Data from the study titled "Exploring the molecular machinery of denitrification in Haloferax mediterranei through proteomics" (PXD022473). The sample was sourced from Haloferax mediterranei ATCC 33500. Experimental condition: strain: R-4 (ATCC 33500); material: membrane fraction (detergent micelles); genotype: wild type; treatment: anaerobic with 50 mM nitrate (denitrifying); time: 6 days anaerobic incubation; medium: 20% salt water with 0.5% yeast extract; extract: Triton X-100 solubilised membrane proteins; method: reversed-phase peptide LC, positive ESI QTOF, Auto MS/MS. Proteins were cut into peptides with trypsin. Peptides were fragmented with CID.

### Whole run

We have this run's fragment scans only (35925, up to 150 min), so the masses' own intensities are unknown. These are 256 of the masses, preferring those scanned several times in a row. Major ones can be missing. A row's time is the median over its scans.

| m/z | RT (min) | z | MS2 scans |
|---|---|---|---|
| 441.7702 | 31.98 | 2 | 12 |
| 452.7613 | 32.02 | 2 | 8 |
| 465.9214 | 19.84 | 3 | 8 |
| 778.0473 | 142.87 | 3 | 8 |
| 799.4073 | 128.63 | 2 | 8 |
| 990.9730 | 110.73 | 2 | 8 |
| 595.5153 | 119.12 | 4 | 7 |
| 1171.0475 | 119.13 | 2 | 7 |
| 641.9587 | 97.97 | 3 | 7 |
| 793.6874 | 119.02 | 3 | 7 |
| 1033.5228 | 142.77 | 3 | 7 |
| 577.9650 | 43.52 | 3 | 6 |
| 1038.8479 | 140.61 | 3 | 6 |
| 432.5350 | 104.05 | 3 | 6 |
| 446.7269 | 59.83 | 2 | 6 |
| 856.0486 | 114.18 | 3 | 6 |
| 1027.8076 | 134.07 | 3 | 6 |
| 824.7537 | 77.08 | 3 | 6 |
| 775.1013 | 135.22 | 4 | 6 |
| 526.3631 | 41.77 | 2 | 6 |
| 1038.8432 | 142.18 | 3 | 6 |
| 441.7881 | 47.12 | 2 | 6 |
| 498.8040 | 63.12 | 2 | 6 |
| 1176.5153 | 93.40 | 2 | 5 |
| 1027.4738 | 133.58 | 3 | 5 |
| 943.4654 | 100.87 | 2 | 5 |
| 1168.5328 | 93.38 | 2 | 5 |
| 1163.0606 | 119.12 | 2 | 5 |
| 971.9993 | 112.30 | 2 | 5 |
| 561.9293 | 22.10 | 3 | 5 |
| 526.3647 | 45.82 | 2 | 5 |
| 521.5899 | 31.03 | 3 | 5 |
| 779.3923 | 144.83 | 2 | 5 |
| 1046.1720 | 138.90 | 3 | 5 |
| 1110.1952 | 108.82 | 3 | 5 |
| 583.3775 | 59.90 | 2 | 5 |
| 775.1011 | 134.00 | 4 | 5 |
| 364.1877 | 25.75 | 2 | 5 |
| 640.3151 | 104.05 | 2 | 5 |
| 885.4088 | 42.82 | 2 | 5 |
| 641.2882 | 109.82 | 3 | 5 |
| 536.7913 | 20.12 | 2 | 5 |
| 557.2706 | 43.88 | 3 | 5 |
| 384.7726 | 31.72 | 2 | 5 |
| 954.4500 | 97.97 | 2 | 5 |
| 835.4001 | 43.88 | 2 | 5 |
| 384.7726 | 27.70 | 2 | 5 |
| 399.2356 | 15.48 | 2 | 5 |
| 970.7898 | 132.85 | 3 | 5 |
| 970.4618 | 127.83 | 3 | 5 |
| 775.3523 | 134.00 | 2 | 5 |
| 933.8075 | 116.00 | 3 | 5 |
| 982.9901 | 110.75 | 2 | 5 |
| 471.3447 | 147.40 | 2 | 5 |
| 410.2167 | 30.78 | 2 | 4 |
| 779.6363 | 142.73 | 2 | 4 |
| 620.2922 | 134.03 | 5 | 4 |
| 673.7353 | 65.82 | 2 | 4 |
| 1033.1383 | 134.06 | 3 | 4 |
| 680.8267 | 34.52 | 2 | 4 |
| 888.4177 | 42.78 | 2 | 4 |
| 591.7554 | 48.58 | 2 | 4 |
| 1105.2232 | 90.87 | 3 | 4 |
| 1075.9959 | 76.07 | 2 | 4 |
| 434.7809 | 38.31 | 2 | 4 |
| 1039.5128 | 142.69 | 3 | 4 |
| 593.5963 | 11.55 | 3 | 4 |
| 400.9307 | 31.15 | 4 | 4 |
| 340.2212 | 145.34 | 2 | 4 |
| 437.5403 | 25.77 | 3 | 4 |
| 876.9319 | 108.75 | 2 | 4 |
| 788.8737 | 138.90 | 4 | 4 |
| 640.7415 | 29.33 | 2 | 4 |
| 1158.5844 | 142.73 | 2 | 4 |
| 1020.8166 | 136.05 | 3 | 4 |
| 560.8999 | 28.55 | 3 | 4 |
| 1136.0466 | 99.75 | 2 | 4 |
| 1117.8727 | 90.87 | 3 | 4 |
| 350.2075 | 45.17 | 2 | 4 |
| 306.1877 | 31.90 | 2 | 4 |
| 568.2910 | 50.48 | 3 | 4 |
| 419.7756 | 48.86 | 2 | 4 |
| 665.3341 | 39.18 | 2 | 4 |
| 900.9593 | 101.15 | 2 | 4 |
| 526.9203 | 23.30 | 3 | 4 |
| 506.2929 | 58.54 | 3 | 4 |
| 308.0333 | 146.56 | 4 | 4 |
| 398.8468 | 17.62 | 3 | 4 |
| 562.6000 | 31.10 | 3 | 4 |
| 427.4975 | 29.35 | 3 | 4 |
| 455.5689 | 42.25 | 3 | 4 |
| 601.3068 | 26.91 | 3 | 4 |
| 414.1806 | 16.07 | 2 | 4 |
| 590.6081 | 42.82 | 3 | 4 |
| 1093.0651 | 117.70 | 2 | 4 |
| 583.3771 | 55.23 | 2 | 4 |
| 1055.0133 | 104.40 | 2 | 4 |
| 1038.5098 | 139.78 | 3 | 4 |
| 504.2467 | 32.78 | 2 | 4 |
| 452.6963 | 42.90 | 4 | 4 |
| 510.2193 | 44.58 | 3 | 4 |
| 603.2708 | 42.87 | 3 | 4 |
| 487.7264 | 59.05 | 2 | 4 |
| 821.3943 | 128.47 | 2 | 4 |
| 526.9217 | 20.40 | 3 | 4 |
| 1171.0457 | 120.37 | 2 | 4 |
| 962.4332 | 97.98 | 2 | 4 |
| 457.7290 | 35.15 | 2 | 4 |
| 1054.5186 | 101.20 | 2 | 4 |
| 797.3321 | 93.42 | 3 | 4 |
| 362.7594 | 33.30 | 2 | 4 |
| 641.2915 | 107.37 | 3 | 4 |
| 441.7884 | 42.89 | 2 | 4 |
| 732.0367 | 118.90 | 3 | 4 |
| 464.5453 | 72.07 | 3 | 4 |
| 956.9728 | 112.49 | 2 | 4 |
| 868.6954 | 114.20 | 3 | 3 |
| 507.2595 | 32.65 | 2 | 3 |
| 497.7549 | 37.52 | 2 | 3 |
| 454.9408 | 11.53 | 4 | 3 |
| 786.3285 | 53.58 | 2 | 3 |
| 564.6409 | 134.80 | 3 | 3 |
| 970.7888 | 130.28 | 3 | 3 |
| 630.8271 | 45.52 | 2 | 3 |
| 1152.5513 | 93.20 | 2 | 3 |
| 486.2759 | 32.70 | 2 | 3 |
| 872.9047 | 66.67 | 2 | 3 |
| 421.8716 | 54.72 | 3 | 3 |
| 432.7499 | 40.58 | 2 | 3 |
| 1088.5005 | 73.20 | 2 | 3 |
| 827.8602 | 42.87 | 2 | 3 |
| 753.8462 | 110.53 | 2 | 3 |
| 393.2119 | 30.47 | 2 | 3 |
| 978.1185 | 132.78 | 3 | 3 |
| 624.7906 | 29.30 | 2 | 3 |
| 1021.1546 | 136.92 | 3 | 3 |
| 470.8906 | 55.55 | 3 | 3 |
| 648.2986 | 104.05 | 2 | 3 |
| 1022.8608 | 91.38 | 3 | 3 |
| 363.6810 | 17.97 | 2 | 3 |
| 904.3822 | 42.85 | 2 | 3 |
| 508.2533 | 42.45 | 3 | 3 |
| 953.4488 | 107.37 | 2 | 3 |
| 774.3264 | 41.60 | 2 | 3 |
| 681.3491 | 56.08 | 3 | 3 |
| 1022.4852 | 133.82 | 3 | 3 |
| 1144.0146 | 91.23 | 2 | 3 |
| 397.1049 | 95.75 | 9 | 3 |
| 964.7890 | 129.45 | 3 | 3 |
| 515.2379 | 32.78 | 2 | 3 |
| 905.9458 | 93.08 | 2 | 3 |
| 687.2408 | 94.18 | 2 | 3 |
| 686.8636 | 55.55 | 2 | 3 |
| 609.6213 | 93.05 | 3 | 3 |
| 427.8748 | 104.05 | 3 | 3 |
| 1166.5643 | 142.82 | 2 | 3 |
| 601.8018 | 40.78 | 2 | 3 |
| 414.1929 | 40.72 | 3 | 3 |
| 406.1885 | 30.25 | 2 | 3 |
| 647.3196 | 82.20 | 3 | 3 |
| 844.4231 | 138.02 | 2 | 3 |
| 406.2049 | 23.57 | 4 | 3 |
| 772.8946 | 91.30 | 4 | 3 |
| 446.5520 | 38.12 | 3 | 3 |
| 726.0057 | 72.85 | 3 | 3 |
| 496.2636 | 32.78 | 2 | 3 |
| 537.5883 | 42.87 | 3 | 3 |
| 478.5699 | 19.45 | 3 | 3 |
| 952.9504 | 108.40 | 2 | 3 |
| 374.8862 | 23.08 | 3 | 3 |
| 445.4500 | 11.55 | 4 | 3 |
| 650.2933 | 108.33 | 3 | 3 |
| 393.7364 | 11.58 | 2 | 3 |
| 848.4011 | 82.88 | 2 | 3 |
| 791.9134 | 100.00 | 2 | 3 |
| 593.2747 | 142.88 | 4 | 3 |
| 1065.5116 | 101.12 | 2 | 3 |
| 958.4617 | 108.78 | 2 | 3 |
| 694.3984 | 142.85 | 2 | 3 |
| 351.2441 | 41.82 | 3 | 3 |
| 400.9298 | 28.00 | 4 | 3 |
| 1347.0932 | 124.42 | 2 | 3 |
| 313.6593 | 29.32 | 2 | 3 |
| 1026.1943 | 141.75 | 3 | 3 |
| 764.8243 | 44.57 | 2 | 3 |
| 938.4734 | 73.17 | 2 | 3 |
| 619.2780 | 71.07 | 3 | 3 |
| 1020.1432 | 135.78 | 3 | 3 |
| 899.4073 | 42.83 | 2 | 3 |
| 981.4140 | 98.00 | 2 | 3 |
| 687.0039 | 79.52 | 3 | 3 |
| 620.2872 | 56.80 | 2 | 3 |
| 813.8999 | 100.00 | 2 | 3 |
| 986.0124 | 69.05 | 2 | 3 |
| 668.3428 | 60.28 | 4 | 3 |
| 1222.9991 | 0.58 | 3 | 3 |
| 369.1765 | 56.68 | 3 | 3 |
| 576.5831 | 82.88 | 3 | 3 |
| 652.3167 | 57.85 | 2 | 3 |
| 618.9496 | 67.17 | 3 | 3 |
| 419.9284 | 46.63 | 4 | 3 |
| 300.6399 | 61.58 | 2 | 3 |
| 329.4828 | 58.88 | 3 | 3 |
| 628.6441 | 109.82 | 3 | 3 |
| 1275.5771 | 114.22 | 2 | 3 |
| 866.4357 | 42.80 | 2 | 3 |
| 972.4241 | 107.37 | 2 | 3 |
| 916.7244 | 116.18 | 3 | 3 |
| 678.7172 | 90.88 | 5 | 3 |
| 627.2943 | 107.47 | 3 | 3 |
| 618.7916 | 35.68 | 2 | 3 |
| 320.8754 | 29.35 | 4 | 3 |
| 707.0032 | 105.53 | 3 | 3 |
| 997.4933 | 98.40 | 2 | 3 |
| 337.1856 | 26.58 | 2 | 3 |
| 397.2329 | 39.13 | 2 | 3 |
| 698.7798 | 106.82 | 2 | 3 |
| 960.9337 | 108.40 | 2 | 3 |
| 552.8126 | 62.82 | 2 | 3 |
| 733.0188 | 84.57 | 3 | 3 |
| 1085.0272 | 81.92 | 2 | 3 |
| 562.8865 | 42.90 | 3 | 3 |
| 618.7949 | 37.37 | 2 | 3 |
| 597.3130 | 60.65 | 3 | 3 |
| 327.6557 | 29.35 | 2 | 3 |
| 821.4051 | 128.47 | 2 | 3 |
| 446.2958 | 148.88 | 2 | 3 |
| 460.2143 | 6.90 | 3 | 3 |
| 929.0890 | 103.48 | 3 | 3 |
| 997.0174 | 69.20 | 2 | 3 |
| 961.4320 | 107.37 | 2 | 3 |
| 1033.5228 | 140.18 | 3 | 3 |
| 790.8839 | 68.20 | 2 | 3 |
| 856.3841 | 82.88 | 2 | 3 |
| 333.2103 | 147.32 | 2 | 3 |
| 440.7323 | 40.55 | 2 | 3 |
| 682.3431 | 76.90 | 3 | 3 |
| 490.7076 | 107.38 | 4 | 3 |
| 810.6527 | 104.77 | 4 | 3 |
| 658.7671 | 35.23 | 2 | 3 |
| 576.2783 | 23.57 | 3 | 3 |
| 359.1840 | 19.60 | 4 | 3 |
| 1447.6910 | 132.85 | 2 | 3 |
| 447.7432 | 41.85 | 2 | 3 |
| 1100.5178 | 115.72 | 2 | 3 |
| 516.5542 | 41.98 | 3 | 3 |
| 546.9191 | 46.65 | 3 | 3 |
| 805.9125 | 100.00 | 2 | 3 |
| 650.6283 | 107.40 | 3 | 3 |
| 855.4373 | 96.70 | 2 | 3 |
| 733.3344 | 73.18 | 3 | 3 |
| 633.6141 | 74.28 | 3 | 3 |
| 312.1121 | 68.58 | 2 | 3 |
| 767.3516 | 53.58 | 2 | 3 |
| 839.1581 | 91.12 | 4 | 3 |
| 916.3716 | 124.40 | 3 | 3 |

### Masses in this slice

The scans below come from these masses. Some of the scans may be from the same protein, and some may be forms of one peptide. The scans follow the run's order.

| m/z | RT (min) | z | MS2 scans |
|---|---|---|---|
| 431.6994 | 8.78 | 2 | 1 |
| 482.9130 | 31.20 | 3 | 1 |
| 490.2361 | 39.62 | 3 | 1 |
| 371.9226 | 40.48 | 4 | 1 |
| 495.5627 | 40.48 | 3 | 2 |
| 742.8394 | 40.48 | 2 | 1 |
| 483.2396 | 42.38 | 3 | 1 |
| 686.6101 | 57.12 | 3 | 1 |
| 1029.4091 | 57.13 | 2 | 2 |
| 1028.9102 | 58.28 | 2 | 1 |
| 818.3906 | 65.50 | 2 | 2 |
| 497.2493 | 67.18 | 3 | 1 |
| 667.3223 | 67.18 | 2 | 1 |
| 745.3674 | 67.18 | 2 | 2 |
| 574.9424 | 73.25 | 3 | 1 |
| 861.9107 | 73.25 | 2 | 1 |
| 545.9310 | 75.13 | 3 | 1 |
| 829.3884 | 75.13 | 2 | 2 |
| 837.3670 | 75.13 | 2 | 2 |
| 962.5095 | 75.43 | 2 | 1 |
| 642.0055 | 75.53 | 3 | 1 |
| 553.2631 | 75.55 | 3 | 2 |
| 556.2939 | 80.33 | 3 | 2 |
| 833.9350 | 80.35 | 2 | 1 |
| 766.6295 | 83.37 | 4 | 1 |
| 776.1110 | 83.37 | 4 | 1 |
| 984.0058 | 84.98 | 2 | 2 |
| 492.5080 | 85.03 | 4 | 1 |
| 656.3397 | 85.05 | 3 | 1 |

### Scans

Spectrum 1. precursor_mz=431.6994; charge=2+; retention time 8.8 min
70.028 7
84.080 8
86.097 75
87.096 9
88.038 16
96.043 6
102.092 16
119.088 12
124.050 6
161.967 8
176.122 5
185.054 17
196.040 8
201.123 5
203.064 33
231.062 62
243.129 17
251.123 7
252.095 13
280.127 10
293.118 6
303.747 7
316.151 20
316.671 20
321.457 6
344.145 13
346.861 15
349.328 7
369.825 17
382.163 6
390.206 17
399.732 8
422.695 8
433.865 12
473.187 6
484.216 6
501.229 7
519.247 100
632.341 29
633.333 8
Best hit: DDLESQR
Confidence: low
Source protein: HEAT repeat domain-containing protein (HFX_1018, I3R3C6), if the peptide is right
Interpreted peaks: 519.247 [y4]; 86.097 [imm. L/I]; 231.062 [b2]; 203.064 [a2]; 632.341 [y5]; 316.151 [a3]; 316.671 [y5^2]; 390.206 [y3]; 88.038 [a1]; 344.145 [b3]; 422.695 [prec-H2O^2]; 251.123 [y4-H2O^2]; 473.187 [b4]

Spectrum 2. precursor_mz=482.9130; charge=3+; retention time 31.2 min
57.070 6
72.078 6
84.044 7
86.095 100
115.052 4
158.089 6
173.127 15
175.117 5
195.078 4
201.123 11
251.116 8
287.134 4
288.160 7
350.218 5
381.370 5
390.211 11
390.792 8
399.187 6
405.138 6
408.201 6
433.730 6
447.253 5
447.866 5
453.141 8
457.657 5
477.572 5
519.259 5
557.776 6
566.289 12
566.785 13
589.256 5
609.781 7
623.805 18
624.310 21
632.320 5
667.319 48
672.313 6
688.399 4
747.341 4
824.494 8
Best hit: LSDLRDDLESQR
Confidence: very high
Source protein: HEAT repeat domain-containing protein (HFX_1018, I3R3C6)
Interpreted peaks: 86.095 [imm. L/I]; 667.319 [y11^2]; 624.310 [y10^2 13C]; 623.805 [y10^2]; 173.127 [a2]; 566.289 [y9^2]; 201.123 [b2]; 390.211 [y3]; 84.044 [imm. E-H2O]; 288.160 [a3]; 399.187 [b7-H2O^2]; 557.776 [y9-NH3^2]; 408.201 [b7^2]; 175.117 [y1]; 519.259 [y4]

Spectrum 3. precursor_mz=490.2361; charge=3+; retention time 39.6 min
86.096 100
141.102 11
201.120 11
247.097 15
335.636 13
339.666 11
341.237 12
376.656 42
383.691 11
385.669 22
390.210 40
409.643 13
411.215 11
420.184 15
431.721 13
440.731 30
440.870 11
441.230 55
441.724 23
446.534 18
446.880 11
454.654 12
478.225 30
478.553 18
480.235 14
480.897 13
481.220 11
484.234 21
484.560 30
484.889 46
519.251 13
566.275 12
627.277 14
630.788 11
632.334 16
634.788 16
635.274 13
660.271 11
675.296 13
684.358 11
Best hit: LSDLRDDLESQR + a sodium ion in place of a proton (+21.982 Da) (site open)
Confidence: very low
Source protein: HEAT repeat domain-containing protein (HFX_1018, I3R3C6), if the peptide is right
Interpreted peaks: 86.096 [imm. L/I]; 484.889 [prec-NH3^3 13C]; 390.210 [y3]; 484.560 [prec-NH3^3]; 484.234 [prec-H2O^3]; 632.334 [y5]; 634.788 [y10^2]; 519.251 [y4]; 201.120 [b2]

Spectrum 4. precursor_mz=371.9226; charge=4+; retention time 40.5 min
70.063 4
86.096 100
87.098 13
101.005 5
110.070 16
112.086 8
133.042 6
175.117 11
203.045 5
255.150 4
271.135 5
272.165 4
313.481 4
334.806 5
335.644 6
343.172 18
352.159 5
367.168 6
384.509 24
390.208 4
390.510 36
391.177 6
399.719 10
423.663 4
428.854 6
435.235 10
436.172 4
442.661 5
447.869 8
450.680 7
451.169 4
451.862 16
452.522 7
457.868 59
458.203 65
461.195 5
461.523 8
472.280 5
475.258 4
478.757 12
Best hit: LSDLRDDLESQR with a calcium ion in place of two protons (+37.947 Da) (unlocalised)
Confidence: high
Source protein: HEAT repeat domain-containing protein (HFX_1018, I3R3C6)
Interpreted peaks: 86.096 [imm. L/I]; 458.203 [y11^3 13C]; 457.868 [y11^3]; 390.510 [y9^3]; 87.098 [imm. L/I 13C]; 175.117 [y1]; 112.086 [imm. R-NH3]; 428.854 [y10^3]; 335.644 [y5^2]; 390.208 [y3]

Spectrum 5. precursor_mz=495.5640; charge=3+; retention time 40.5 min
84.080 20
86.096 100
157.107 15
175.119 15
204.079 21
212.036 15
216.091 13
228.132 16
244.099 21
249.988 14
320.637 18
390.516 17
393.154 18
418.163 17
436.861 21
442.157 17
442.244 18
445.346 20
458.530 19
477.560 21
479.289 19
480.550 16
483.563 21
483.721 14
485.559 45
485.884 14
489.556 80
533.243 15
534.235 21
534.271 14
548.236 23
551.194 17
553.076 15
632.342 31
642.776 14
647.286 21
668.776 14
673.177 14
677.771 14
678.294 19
Best hit: unidentified

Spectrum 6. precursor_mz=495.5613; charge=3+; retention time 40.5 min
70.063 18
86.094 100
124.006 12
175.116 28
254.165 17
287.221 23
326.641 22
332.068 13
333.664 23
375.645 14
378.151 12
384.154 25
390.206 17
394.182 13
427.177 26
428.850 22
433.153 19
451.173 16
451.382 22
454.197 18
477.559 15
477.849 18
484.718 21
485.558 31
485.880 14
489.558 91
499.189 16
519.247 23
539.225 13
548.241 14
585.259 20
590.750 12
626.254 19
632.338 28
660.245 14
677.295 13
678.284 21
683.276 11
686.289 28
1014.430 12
The same neutral mass as scan 4, in a different charge state and at about the same time. A modification may sit on another residue here, which would move the fragments between the two sites. Shared peaks include scan 4's y1, y3 and y10^3.
Best hit: LSDLRDDLESQR with a calcium ion in place of two protons (+37.947 Da); the site is not settled
Confidence: high
Source protein: HEAT repeat domain-containing protein (HFX_1018, I3R3C6)
Interpreted peaks: 86.094 [imm. L/I]; 489.558 [prec-H2O^3]; 686.289 [y11^2]; 175.116 [y1]; 632.338 [y5]; 427.177 [b7^2]; 384.154 [y6-H2O^2]; 519.247 [y4]; 428.850 [y10^3]; 585.259 [y9^2]; 390.206 [y3]; 548.241 [b9^2]; 539.225 [b9-H2O^2]; 677.295 [y11-H2O^2]

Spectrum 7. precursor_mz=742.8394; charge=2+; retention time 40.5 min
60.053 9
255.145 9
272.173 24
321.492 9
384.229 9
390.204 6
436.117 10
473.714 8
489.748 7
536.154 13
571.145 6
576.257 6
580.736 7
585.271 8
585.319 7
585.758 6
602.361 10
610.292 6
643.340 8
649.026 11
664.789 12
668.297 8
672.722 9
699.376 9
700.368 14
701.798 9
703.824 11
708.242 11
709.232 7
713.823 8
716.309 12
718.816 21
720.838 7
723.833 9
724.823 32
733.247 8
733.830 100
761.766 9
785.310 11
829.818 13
Best hit: no confident match

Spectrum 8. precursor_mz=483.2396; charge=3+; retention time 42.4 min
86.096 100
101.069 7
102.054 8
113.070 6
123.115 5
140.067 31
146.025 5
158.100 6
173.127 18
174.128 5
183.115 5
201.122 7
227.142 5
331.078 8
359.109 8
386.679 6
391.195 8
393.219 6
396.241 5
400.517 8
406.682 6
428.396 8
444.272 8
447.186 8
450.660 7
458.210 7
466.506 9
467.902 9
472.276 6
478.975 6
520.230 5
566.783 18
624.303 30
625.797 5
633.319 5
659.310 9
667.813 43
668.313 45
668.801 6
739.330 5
Relative to scan 2, the neutral mass is about 0.98 Da heavier. Recurring here: that scan's b2. Moved by the same mass, divided by the ion's charge: scan 2's y3 to 391.195, y4 to 520.230, y9^2 to 566.783, y10^2 to 624.303, y11^2 to 667.813.
Best hit: LSDLRDDLESQ[Deamidated]R
Confidence: high
Source protein: HEAT repeat domain-containing protein (HFX_1018, I3R3C6)
Interpreted peaks: 86.096 [imm. L/I]; 668.313 [y11^2 13C]; 667.813 [y11^2]; 624.303 [y10^2]; 566.783 [y9^2]; 173.127 [a2]; 659.310 [y11-NH3^2]; 391.195 [y3]; 102.054 [imm. E]; 201.122 [b2]; 183.115 [b2-H2O]; 520.230 [y4]; 633.319 [y5]

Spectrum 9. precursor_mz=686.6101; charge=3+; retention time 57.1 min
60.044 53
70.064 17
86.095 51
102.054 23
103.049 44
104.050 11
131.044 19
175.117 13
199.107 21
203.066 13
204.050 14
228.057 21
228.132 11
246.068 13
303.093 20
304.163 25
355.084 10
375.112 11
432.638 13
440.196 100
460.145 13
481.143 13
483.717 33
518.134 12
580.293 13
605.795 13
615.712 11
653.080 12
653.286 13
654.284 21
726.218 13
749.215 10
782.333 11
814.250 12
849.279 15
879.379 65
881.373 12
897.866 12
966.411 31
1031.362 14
Best hit: [Carbamyl]-SDGDDDTTELSPESFDER
Confidence: moderate
Source protein: HEAT repeat domain-containing protein (HFX_1018, I3R3C6), if the peptide is right
Interpreted peaks: 440.196 [y7^2]; 879.379 [y7]; 60.044 [imm. S]; 86.095 [imm. L/I]; 103.049 [a1]; 483.717 [y8^2]; 966.411 [y8]; 304.163 [y2]; 102.054 [imm. E]; 303.093 [b3]; 131.044 [b1]; 70.064 [imm. P]; 653.286 [y5]; 246.068 [b2]; 175.117 [y1]; 897.866 [y16-H2O^2]; 782.333 [y6]; 749.215 [b7]

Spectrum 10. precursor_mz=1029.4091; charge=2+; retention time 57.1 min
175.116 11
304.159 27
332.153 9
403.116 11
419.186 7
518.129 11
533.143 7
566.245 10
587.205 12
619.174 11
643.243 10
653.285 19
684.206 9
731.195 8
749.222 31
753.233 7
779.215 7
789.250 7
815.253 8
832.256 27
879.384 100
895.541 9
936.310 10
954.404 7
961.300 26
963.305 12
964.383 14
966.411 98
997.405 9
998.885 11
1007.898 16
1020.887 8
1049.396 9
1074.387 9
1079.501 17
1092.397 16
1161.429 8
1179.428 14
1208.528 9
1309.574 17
Best hit: [Carbamyl]-SDGDDDTTELSPESFDER
Confidence: moderate
Source protein: HEAT repeat domain-containing protein (HFX_1018, I3R3C6), if the peptide is right
Interpreted peaks: 879.384 [y7]; 966.411 [y8]; 749.222 [b7]; 304.159 [y2]; 832.256 [b8-H2O]; 961.300 [b9-H2O]; 653.285 [y5]; 1309.574 [y11]; 1079.501 [y9]; 1092.397 [b10]; 964.383 [y17^2]; 1179.428 [b11]; 175.116 [y1]; 566.245 [y4]; 1074.387 [b10-H2O]; 1208.528 [y10]; 731.195 [b7-H2O]; 1161.429 [b11-H2O]; 1020.887 [prec-NH3^2]; 419.186 [y3]; 533.143 [b5]

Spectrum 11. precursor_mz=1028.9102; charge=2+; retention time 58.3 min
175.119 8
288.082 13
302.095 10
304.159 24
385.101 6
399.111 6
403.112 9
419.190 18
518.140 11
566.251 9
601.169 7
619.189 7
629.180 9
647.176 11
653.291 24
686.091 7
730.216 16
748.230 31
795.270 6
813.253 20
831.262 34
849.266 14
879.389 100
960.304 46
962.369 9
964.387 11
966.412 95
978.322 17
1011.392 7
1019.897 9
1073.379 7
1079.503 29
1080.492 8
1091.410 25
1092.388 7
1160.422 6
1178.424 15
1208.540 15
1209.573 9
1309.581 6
Best hit: [Acetyl]-SDGDDDTTELSPESFDER
Confidence: very high
Source protein: HEAT repeat domain-containing protein (HFX_1018, I3R3C6)
Interpreted peaks: 879.389 [y7]; 966.412 [y8]; 960.304 [b9-H2O]; 831.262 [b8-H2O]; 748.230 [b7]; 1079.503 [y9]; 1091.410 [b10]; 304.159 [y2]; 653.291 [y5]; 419.190 [y3]; 978.322 [b9]; 730.216 [b7-H2O]; 1208.540 [y10]; 1178.424 [b11]; 849.266 [b8]; 288.082 [int DGD]; 964.387 [y17^2]; 647.176 [b6]; 302.095 [b3]; 403.112 [int DGDD]; 566.251 [y4]; 1019.897 [prec-H2O^2]; 629.180 [b6-H2O]; 175.119 [y1]; 1073.379 [b10-H2O]; 1160.422 [b11-H2O]; 1309.581 [y11]; 399.111 [b4-H2O]

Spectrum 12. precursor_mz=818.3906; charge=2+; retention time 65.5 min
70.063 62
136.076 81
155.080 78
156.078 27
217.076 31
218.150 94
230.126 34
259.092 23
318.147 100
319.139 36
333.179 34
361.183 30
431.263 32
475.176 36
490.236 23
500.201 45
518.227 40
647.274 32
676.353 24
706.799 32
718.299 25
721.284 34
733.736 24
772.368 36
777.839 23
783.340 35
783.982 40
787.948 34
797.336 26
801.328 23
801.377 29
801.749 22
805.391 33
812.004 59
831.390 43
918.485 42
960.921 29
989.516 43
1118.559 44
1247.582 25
Best hit: GPYAEEAIETLEDAK
Confidence: very high
Source protein: HEAT repeat domain-containing protein (HFX_1018, I3R3C6)
Interpreted peaks: 318.147 [b3]; 218.150 [y2]; 136.076 [imm. Y]; 155.080 [b2]; 70.063 [imm. P]; 1118.559 [y10]; 831.390 [b8]; 989.516 [y9]; 918.485 [y8]; 518.227 [b5]; 333.179 [y3]; 805.391 [y7]; 647.274 [b6]; 1247.582 [y11]; 718.299 [b7]; 676.353 [y6]; 259.092 [int EE]

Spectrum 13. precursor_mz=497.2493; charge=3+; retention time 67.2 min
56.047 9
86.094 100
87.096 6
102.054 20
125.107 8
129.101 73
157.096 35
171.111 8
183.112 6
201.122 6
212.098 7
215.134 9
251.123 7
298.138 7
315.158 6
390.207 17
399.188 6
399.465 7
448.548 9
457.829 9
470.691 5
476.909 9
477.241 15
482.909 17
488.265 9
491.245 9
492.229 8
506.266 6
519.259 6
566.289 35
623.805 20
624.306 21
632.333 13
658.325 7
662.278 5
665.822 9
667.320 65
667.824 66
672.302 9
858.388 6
Relative to scan 2, the neutral mass is about 43.01 Da heavier. The peaks in common include that scan's y3, y4, y9^2, y10^2 and y11^2.
Best hit: [Carbamyl]-LSDLRDDLESQR
Confidence: high
Source protein: HEAT repeat domain-containing protein (HFX_1018, I3R3C6)
Interpreted peaks: 86.094 [imm. L/I]; 129.101 [a1]; 667.824 [y11^2 13C]; 667.320 [y11^2]; 157.096 [b1]; 566.289 [y9^2]; 624.306 [y10^2 13C]; 102.054 [imm. E]; 623.805 [y10^2]; 390.207 [y3]; 477.241 [b8-H2O^2]; 632.333 [y5]; 491.245 [prec-H2O^3]; 251.123 [y4-H2O^2]; 658.325 [y11-H2O^2]; 858.388 [b7]; 87.096 [imm. L/I 13C]; 519.259 [y4]

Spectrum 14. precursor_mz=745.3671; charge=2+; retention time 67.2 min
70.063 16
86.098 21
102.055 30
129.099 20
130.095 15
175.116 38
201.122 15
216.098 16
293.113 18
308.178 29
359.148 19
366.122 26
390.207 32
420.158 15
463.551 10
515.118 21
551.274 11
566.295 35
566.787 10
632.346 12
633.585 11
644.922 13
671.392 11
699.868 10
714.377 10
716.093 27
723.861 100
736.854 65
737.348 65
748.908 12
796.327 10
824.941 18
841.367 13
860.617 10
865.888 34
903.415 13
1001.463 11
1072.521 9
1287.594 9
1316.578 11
Best hit: [Carbamyl]-LSDLRDDLESQR
Confidence: very low
Source protein: HEAT repeat domain-containing protein (HFX_1018, I3R3C6), if the peptide is right
Interpreted peaks: 736.854 [prec-NH3^2]; 175.116 [y1]; 566.295 [y9^2]; 390.207 [y3]; 102.055 [imm. E]; 86.098 [imm. L/I]; 841.367 [b7-NH3]; 632.346 [y5]; 1001.463 [y8-NH3]

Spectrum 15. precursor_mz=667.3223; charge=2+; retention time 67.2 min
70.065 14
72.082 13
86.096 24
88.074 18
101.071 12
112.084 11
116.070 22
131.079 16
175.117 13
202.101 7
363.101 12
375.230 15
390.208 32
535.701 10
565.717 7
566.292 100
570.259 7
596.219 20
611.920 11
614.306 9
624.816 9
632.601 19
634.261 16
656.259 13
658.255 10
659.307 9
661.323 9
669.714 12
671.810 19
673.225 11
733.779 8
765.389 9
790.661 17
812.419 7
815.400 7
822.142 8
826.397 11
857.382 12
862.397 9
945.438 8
Compared with scan 2, the neutral mass is about 113.09 Da lighter. The peaks in common include scan 2's y1, y3 and y9^2.
Best hit: SDLRDDLESQR
Confidence: very high
Source protein: HEAT repeat domain-containing protein (HFX_1018, I3R3C6)
Interpreted peaks: 566.292 [y9^2]; 390.208 [y3]; 86.096 [imm. L/I]; 175.117 [y1]; 101.071 [imm. Q]; 862.397 [y7]; 815.400 [b7]; 570.259 [b5-NH3]

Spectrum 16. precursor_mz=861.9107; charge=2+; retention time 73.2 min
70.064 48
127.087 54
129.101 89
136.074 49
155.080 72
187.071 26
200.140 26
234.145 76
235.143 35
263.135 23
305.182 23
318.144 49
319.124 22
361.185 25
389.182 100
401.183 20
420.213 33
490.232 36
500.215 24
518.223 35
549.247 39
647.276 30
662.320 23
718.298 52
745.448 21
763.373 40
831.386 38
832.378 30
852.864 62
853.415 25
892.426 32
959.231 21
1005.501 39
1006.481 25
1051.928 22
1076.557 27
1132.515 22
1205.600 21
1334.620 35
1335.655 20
Against scan 12, the neutral mass is about 87.04 Da heavier. Shared peaks include that scan's b2, b3, b5, b6, b7 and b8. Moved by the same mass: that scan's y2 to 305.182 (y3 here), y3 to 420.213 (y4 here), y7 to 892.426 (y8 here), y9 to 1076.557 (y10 here), y10 to 1205.600 (y11 here).
Best hit: GPYAEEAIETLEDAKS
Confidence: very high
Source protein: HEAT repeat domain-containing protein (HFX_1018, I3R3C6)
Interpreted peaks: 389.182 [b4]; 234.145 [y2]; 155.080 [b2]; 127.087 [a2]; 718.298 [b7]; 136.074 [imm. Y]; 318.144 [b3]; 70.064 [imm. P]; 763.373 [y7]; 549.247 [y5]; 1005.501 [y9]; 831.386 [b8]; 490.232 [a5]; 518.223 [b5]; 1334.620 [y12]; 420.213 [y4]; 892.426 [y8]; 647.276 [b6]; 1076.557 [y10]; 187.071 [int DA]; 200.140 [int AK]; 361.185 [a4]; 500.215 [b5-H2O]; 305.182 [y3]; 1205.600 [y11]

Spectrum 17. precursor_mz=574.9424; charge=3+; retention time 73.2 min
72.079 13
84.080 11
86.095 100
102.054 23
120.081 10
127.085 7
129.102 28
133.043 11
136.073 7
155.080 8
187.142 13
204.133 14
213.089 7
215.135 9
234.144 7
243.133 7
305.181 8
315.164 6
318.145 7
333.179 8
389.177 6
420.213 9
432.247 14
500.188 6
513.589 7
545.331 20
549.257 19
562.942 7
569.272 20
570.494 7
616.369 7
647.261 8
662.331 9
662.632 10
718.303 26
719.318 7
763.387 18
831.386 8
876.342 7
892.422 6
The same neutral mass as scan 16, at another charge and at about the same time. The peaks in common include that scan's b7, b8, y2, y3, y4, y5, y7 and y8.
Best hit: GPYAEEAIETLEDAKS
Confidence: very high
Source protein: HEAT repeat domain-containing protein (HFX_1018, I3R3C6)
Interpreted peaks: 86.095 [imm. L/I]; 718.303 [b7]; 102.054 [imm. E]; 569.272 [prec-NH3^3]; 549.257 [y5]; 763.387 [y7]; 84.080 [imm. K-NH3]; 662.331 [y6]; 420.213 [y4]; 831.386 [b8]; 305.181 [y3]; 647.261 [b6]; 155.080 [b2]; 127.085 [a2]; 136.073 [imm. Y]; 243.133 [int IE]; 318.145 [b3]; 234.144 [y2]; 892.422 [y8]; 389.177 [b4]; 315.164 [int DAK]

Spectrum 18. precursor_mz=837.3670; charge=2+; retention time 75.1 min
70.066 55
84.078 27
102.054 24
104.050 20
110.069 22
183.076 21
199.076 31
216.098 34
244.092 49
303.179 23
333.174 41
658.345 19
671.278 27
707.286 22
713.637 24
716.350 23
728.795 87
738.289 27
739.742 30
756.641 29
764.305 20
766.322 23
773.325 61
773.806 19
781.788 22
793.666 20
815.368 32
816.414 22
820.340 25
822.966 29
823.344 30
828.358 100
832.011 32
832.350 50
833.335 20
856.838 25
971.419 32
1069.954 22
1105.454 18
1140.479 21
Best hit: unassigned

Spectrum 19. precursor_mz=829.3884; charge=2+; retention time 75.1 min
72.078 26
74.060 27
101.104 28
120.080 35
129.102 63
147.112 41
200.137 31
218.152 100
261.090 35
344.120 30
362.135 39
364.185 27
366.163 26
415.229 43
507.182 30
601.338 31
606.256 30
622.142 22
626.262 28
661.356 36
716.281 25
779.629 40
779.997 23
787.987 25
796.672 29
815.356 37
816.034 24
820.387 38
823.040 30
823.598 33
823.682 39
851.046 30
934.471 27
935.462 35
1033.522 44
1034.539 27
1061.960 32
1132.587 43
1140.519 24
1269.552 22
Best hit: unassigned

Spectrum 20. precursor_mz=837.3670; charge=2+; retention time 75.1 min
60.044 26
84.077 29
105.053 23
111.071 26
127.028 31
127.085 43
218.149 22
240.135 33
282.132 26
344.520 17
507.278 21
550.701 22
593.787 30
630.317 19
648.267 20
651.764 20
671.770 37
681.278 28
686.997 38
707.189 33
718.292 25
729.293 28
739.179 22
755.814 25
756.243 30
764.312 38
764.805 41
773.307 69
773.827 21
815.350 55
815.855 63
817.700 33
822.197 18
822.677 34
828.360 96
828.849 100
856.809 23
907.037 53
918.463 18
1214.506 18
Best hit: no peptide assigned

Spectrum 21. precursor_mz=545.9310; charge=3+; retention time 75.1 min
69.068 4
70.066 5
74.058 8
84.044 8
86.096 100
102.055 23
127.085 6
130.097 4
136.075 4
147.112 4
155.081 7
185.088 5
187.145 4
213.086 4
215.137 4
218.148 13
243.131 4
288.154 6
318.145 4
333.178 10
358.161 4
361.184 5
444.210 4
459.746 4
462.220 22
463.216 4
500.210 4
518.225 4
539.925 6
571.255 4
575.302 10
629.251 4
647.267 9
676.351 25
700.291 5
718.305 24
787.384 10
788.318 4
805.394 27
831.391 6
Same neutral mass as scan 12, in a different charge state, but 10 min later. The peaks in common include scan 12's b5, b6, b7, b8, y2, y3, y6 and y7.
Best hit: GPYAEEAIETLEDAK
Confidence: very high
Source protein: HEAT repeat domain-containing protein (HFX_1018, I3R3C6)
Interpreted peaks: 86.096 [imm. L/I]; 805.394 [y7]; 676.351 [y6]; 718.305 [b7]; 102.055 [imm. E]; 462.220 [y4]; 218.148 [y2]; 787.384 [y7-H2O]; 575.302 [y5]; 333.178 [y3]; 647.267 [b6]; 84.044 [imm. E-H2O]; 155.081 [b2]; 127.085 [a2]; 539.925 [prec-H2O^3]; 288.154 [y5^2]; 831.391 [b8]; 70.066 [imm. P]; 700.291 [b7-H2O]; 147.112 [y1]; 629.251 [b6-H2O]; 318.145 [b3]; 358.161 [int LED]; 518.225 [b5]; 500.210 [b5-H2O]; 459.746 [y8^2]; 136.075 [imm. Y]; 444.210 [y4-H2O]

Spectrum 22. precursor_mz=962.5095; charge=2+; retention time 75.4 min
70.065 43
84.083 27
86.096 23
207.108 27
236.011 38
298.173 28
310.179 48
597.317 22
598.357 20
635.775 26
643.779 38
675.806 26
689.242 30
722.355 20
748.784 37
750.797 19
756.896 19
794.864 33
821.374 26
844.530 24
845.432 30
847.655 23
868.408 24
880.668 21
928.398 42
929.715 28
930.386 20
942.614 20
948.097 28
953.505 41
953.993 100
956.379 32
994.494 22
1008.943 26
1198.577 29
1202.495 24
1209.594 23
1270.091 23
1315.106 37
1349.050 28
Best hit: EKLQVQGFYDVLGHYK
Confidence: high
Source protein: HEAT repeat domain-containing protein (HFX_1018, I3R3C6)
Interpreted peaks: 953.993 [prec-NH3^2]; 310.179 [y2]; 953.505 [prec-H2O^2]; 1198.577 [y10]; 86.096 [imm. L/I]; 994.494 [y8]; 598.357 [b5]

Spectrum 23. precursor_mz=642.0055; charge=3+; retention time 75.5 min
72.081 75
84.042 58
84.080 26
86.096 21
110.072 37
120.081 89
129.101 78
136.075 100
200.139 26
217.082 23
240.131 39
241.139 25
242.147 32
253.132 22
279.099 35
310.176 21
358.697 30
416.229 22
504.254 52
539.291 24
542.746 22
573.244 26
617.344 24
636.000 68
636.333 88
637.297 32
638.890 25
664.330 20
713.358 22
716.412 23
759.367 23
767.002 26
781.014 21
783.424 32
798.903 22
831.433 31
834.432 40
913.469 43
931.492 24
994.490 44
Best hit: EKLQVQGFYDVLGHYK
Confidence: very high
Source protein: HEAT repeat domain-containing protein (HFX_1018, I3R3C6)
Interpreted peaks: 136.075 [imm. Y]; 120.081 [imm. F]; 636.333 [prec-NH3^3]; 129.101 [y1-H2O]; 72.081 [imm. V]; 636.000 [prec-H2O^3]; 504.254 [y4]; 994.490 [y8]; 913.469 [b8-NH3]; 240.131 [b2-H2O]; 110.072 [imm. H]; 279.099 [int YD]; 242.147 [int LQ]; 783.424 [b7]; 831.433 [y7]; 84.080 [imm. K-NH3]; 241.139 [b4-H2O^2]; 617.344 [y5]; 716.412 [y6]; 416.229 [y7^2]; 713.358 [y12^2]; 798.903 [b14-H2O^2]; 310.176 [y2]; 86.096 [imm. L/I]

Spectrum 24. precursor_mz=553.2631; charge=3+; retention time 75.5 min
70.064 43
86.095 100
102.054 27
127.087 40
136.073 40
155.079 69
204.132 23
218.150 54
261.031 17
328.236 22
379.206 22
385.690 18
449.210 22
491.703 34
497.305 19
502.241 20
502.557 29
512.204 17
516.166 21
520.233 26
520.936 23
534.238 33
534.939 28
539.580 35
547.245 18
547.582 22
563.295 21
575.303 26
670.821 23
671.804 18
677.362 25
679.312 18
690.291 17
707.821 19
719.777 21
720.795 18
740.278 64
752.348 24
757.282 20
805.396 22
Best hit: no peptide assigned

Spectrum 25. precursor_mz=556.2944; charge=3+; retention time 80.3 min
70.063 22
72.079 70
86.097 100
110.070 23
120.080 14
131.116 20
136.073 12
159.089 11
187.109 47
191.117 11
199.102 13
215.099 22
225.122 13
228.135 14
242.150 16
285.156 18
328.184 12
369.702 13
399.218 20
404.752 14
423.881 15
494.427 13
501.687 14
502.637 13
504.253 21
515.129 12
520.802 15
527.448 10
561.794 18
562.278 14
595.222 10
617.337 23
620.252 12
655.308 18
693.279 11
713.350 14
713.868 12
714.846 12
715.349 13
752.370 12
Against scan 23, this peptide measures about 257.13 Da lighter. Shared peaks include scan 23's y4, y5 and y12^2.
Best hit: LQVQGFYDVLGHYK
Confidence: low
Source protein: HEAT repeat domain-containing protein (HFX_1018, I3R3C6), if the peptide is right
Interpreted peaks: 86.097 [imm. L/I]; 72.079 [imm. V]; 110.070 [imm. H]; 617.337 [y5]; 504.253 [y4]; 285.156 [int VQG]; 655.308 [y11-NH3^2]; 242.150 [b2]; 228.135 [int QV]; 713.350 [y12^2]; 120.080 [imm. F]; 562.278 [y9-H2O^2]; 225.122 [b2-NH3]; 328.184 [int DVL]; 752.370 [b13-NH3^2]

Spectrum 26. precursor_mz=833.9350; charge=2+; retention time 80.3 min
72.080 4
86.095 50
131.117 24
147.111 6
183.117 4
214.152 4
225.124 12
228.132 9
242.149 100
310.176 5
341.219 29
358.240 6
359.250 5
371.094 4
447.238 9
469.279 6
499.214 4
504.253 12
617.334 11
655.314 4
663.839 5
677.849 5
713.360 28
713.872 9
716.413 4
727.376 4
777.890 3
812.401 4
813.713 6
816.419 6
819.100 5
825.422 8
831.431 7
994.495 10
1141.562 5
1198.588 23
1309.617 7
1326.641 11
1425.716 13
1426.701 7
Against scan 23, the neutral mass is about 257.14 Da lighter. The peaks in common include scan 23's y2, y4, y5, y6, y7, y8 and y12^2.
Best hit: LQVQGFYDVLGHYK
Confidence: very high
Source protein: HEAT repeat domain-containing protein (HFX_1018, I3R3C6)
Interpreted peaks: 242.149 [b2]; 86.095 [imm. L/I]; 341.219 [b3]; 713.360 [y12^2]; 1198.588 [y10]; 1425.716 [y12]; 504.253 [y4]; 225.124 [b2-NH3]; 1326.641 [y11]; 617.334 [y5]; 994.495 [y8]; 228.132 [int QV]; 447.238 [y3]; 825.422 [prec-NH3^2]; 1309.617 [y11-NH3]; 831.431 [y7]; 147.111 [y1]; 469.279 [b4]; 310.176 [y2]; 1141.562 [y9]; 655.314 [y11-NH3^2]; 716.413 [y6]; 72.080 [imm. V]; 214.152 [a2]

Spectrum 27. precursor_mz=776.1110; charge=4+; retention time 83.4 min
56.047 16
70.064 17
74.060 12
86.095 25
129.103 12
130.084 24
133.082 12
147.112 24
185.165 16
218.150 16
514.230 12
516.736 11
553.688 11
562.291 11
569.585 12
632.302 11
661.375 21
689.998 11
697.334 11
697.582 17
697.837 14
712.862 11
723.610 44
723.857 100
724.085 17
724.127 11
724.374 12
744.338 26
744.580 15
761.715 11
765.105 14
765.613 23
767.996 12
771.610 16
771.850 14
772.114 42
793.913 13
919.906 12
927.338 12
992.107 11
Best hit: unknown

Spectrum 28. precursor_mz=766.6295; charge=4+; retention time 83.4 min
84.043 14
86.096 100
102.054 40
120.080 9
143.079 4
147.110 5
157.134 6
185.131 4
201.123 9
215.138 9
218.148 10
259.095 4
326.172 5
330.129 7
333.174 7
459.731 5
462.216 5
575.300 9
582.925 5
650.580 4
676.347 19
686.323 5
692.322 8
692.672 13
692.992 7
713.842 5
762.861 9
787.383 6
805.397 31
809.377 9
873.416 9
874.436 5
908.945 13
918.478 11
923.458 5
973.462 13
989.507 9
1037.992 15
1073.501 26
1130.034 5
Relative to scan 21, this peptide measures about 1427.72 Da heavier. Recurring here: scan 21's y1, y2, y3, y4, y5, y6 and y7.
Best hit: LSDLRDDLESQRGPYAEEAIETLEDAK
Confidence: very high
Source protein: HEAT repeat domain-containing protein (HFX_1018, I3R3C6)
Interpreted peaks: 86.096 [imm. L/I]; 102.054 [imm. E]; 805.397 [y7]; 1073.501 [b19^2]; 676.347 [y6]; 1037.992 [b18^2]; 84.043 [imm. E-H2O]; 908.945 [b16^2]; 973.462 [b17^2]; 918.478 [y8]; 218.148 [y2]; 989.507 [y9]; 575.300 [y5]; 873.416 [b15^2]; 201.123 [b2]; 809.377 [y15-H2O^2]; 215.138 [int TL]; 692.322 [b18^3]; 330.129 [int AEE]; 333.174 [y3]; 787.383 [y7-H2O]; 462.216 [y4]; 147.110 [y1]; 1130.034 [b20^2]; 459.731 [y8^2]

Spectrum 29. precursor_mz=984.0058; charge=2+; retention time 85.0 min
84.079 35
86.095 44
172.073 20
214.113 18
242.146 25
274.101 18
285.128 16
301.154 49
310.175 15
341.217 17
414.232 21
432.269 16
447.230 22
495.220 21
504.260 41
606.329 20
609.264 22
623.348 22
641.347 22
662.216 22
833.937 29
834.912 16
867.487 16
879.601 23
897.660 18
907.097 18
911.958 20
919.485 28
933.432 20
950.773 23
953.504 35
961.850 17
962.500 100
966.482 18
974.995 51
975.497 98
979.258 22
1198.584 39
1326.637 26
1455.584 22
Best hit: EK[Carbamyl]LQVQGFYDVLGHYK
Confidence: very low
Source protein: HEAT repeat domain-containing protein (HFX_1018, I3R3C6), if the peptide is right
Interpreted peaks: 975.497 [prec-NH3^2]; 974.995 [prec-H2O^2]; 301.154 [b2]; 86.095 [imm. L/I]; 504.260 [y4]; 1198.584 [y10]; 84.079 [imm. K-NH3]; 833.937 [y14^2]; 919.485 [y15^2]; 1326.637 [y11]; 447.230 [y3]; 623.348 [b5-H2O]; 414.232 [b3]; 341.217 [int LQV]; 310.175 [y2]

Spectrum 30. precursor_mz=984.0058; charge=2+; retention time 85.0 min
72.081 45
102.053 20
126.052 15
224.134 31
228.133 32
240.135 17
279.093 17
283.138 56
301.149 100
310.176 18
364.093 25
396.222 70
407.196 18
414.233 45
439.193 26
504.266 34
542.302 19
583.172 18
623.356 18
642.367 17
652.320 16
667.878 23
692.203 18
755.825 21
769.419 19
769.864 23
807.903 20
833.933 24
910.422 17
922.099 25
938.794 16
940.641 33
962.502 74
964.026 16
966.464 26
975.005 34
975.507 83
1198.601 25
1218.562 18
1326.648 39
Best hit: [Carbamyl]-EKLQVQGFYDVLGHYK
Confidence: very low
Competing matches: EK[Carbamyl]LQVQGFYDVLGHYK [very low]
Localization is not certain.
Source protein: HEAT repeat domain-containing protein (HFX_1018, I3R3C6), if the peptide is right
Interpreted peaks (best match): 301.149 [b2]; 975.507 [prec-NH3^2]; 396.222 [b3-H2O]; 283.138 [b2-H2O]; 72.081 [imm. V]; 414.233 [b3]; 1326.648 [y11]; 975.005 [prec-H2O^2]; 504.266 [y4]; 228.133 [int QV]; 1198.601 [y10]; 833.933 [y14^2]; 769.419 [b6]; 542.302 [b4]; 623.356 [b5-H2O]; 310.176 [y2]

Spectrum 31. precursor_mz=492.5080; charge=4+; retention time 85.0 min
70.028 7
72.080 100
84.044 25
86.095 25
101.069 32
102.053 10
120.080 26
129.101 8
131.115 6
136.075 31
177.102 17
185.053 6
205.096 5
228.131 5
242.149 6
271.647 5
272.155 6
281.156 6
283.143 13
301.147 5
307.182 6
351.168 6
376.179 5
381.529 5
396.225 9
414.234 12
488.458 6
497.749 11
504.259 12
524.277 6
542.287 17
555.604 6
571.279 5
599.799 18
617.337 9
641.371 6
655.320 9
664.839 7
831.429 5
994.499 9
Relative to scan 23, the neutral mass is about 43.01 Da heavier. Shared peaks include scan 23's y4, y5, y7 and y8.
Best hit: [Carbamyl]-EKLQVQGFYDVLGHYK
Confidence: moderate
Competing matches: EK[Carbamyl]LQVQGFYDVLGHYK [very low]
Localization is not certain.
Source protein: HEAT repeat domain-containing protein (HFX_1018, I3R3C6)
Interpreted peaks (best match): 72.080 [imm. V]; 101.069 [imm. Q]; 136.075 [imm. Y]; 120.080 [imm. F]; 84.044 [imm. E-H2O]; 86.095 [imm. L/I]; 599.799 [y10^2]; 542.287 [b4]; 177.102 [int GF-CO]; 283.143 [b2-H2O]; 414.234 [b3]; 504.259 [y4]; 497.749 [y8^2]; 102.053 [imm. E]; 617.337 [y5]; 396.225 [b3-H2O]; 655.320 [y11-NH3^2]; 994.499 [y8]; 129.101 [y1-H2O]; 524.277 [b4-H2O]; 242.149 [int LQ]; 641.371 [b5]; 831.429 [y7]; 301.147 [b2]; 271.647 [b4^2]; 205.096 [int GF]; 571.279 [y9^2]; 228.131 [int QV]

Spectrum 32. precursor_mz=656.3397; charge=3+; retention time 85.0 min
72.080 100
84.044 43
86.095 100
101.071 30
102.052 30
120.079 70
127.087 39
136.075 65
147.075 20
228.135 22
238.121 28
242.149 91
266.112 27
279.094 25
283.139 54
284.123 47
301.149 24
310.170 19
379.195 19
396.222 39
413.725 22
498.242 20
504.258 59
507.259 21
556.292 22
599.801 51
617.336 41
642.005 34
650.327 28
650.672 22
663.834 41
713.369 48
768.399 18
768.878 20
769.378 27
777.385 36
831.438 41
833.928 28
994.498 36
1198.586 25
Against scan 22, the neutral mass is about 42.99 Da heavier. Recurring here: scan 22's y2, y8 and y10.
Best hit: EK[Carbamyl]LQVQGFYDVLGHYK
Confidence: high
Source protein: HEAT repeat domain-containing protein (HFX_1018, I3R3C6)
Interpreted peaks: 86.095 [imm. L/I]; 72.080 [imm. V]; 242.149 [int LQ]; 120.079 [imm. F]; 136.075 [imm. Y]; 504.258 [y4]; 283.139 [b2-H2O]; 599.801 [y10^2]; 713.369 [y12^2]; 284.123 [b2-NH3]; 84.044 [imm. E-H2O]; 663.834 [y11^2]; 617.336 [y5]; 831.438 [y7]; 396.222 [b3-H2O]; 994.498 [y8]; 777.385 [y13^2]; 101.071 [imm. Q]; 650.327 [prec-H2O^3]; 833.928 [y14^2]; 769.378 [y13-NH3^2 13C]; 1198.586 [y10]; 301.149 [b2]; 228.135 [int QV]; 650.672 [prec-NH3^3]; 413.725 [b7^2]; 556.292 [y14^3]; 768.878 [y13-NH3^2]; 310.170 [y2]; 768.399 [y13-H2O^2]

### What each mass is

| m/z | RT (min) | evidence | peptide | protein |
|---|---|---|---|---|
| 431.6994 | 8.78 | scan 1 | DDLESQR (uncertain) | HEAT repeat domain-containing protein (I3R3C6), if the peptide is right |
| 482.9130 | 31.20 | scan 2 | LSDLRDDLESQR | HEAT repeat domain-containing protein (I3R3C6) |
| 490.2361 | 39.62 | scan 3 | LSDLRDDLESQR and a sodium ion in place of a proton (+21.982 Da), position not fixed by the fragments (only a guess) | HEAT repeat domain-containing protein (I3R3C6), if the peptide is right |
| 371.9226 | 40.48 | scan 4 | LSDLRDDLESQR with a calcium ion in place of two protons (+37.947 Da); the site is not settled | HEAT repeat domain-containing protein (I3R3C6) |
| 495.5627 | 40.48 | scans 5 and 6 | LSDLRDDLESQR + a calcium ion in place of two protons (+37.947 Da) (site open) | HEAT repeat domain-containing protein (I3R3C6) |
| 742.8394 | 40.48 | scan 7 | not assigned | - |
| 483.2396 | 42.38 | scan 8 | LSDLRDDLESQ[Deamidated]R | HEAT repeat domain-containing protein (I3R3C6) |
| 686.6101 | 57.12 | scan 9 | [Carbamyl]-SDGDDDTTELSPESFDER (uncertain) | HEAT repeat domain-containing protein (I3R3C6), if the peptide is right |
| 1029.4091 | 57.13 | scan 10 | [Carbamyl]-SDGDDDTTELSPESFDER (uncertain) | HEAT repeat domain-containing protein (I3R3C6), if the peptide is right |
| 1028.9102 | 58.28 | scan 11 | [Acetyl]-SDGDDDTTELSPESFDER | HEAT repeat domain-containing protein (I3R3C6) |
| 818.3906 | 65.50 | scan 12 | GPYAEEAIETLEDAK | HEAT repeat domain-containing protein (I3R3C6) |
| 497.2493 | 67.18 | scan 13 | [Carbamyl]-LSDLRDDLESQR | HEAT repeat domain-containing protein (I3R3C6) |
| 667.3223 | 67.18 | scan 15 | SDLRDDLESQR | HEAT repeat domain-containing protein (I3R3C6) |
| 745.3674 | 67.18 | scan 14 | [Carbamyl]-LSDLRDDLESQR (only a guess) | HEAT repeat domain-containing protein (I3R3C6), if the peptide is right |
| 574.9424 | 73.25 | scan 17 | GPYAEEAIETLEDAKS | HEAT repeat domain-containing protein (I3R3C6) |
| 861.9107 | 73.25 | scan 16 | GPYAEEAIETLEDAKS | HEAT repeat domain-containing protein (I3R3C6) |
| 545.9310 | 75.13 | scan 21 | GPYAEEAIETLEDAK | HEAT repeat domain-containing protein (I3R3C6) |
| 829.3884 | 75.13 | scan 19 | not assigned | - |
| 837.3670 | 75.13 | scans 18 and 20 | not assigned | - |
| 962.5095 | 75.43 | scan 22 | EKLQVQGFYDVLGHYK | HEAT repeat domain-containing protein (I3R3C6) |
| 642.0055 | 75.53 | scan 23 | EKLQVQGFYDVLGHYK | HEAT repeat domain-containing protein (I3R3C6) |
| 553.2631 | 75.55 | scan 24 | not assigned | - |
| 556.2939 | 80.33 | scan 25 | LQVQGFYDVLGHYK (uncertain) | HEAT repeat domain-containing protein (I3R3C6), if the peptide is right |
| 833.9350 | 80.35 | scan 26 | LQVQGFYDVLGHYK | HEAT repeat domain-containing protein (I3R3C6) |
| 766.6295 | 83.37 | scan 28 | LSDLRDDLESQRGPYAEEAIETLEDAK | HEAT repeat domain-containing protein (I3R3C6) |
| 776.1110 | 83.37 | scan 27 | not assigned | - |
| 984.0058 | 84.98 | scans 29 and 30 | EK[Carbamyl]LQVQGFYDVLGHYK (only a guess) | HEAT repeat domain-containing protein (I3R3C6), if the peptide is right |
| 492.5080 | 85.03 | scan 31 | [Carbamyl]-EKLQVQGFYDVLGHYK (site uncertain) | HEAT repeat domain-containing protein (I3R3C6) |
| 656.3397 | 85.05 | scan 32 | EK[Carbamyl]LQVQGFYDVLGHYK | HEAT repeat domain-containing protein (I3R3C6) |

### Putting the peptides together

- Scans 2, 4, 6, 8, 11, 12, 13, 15, 16, 17, 21, 22, 23, 26, 28, 31 and 32: 8 peptides of HEAT repeat domain-containing protein (HFX_1018, I3R3C6). These scans cover residues 2-19, 74-101 and 197-212 of its 420 residues. Scans 1, 3, 9, 10, 14, 25, 29 and 30 may belong here too.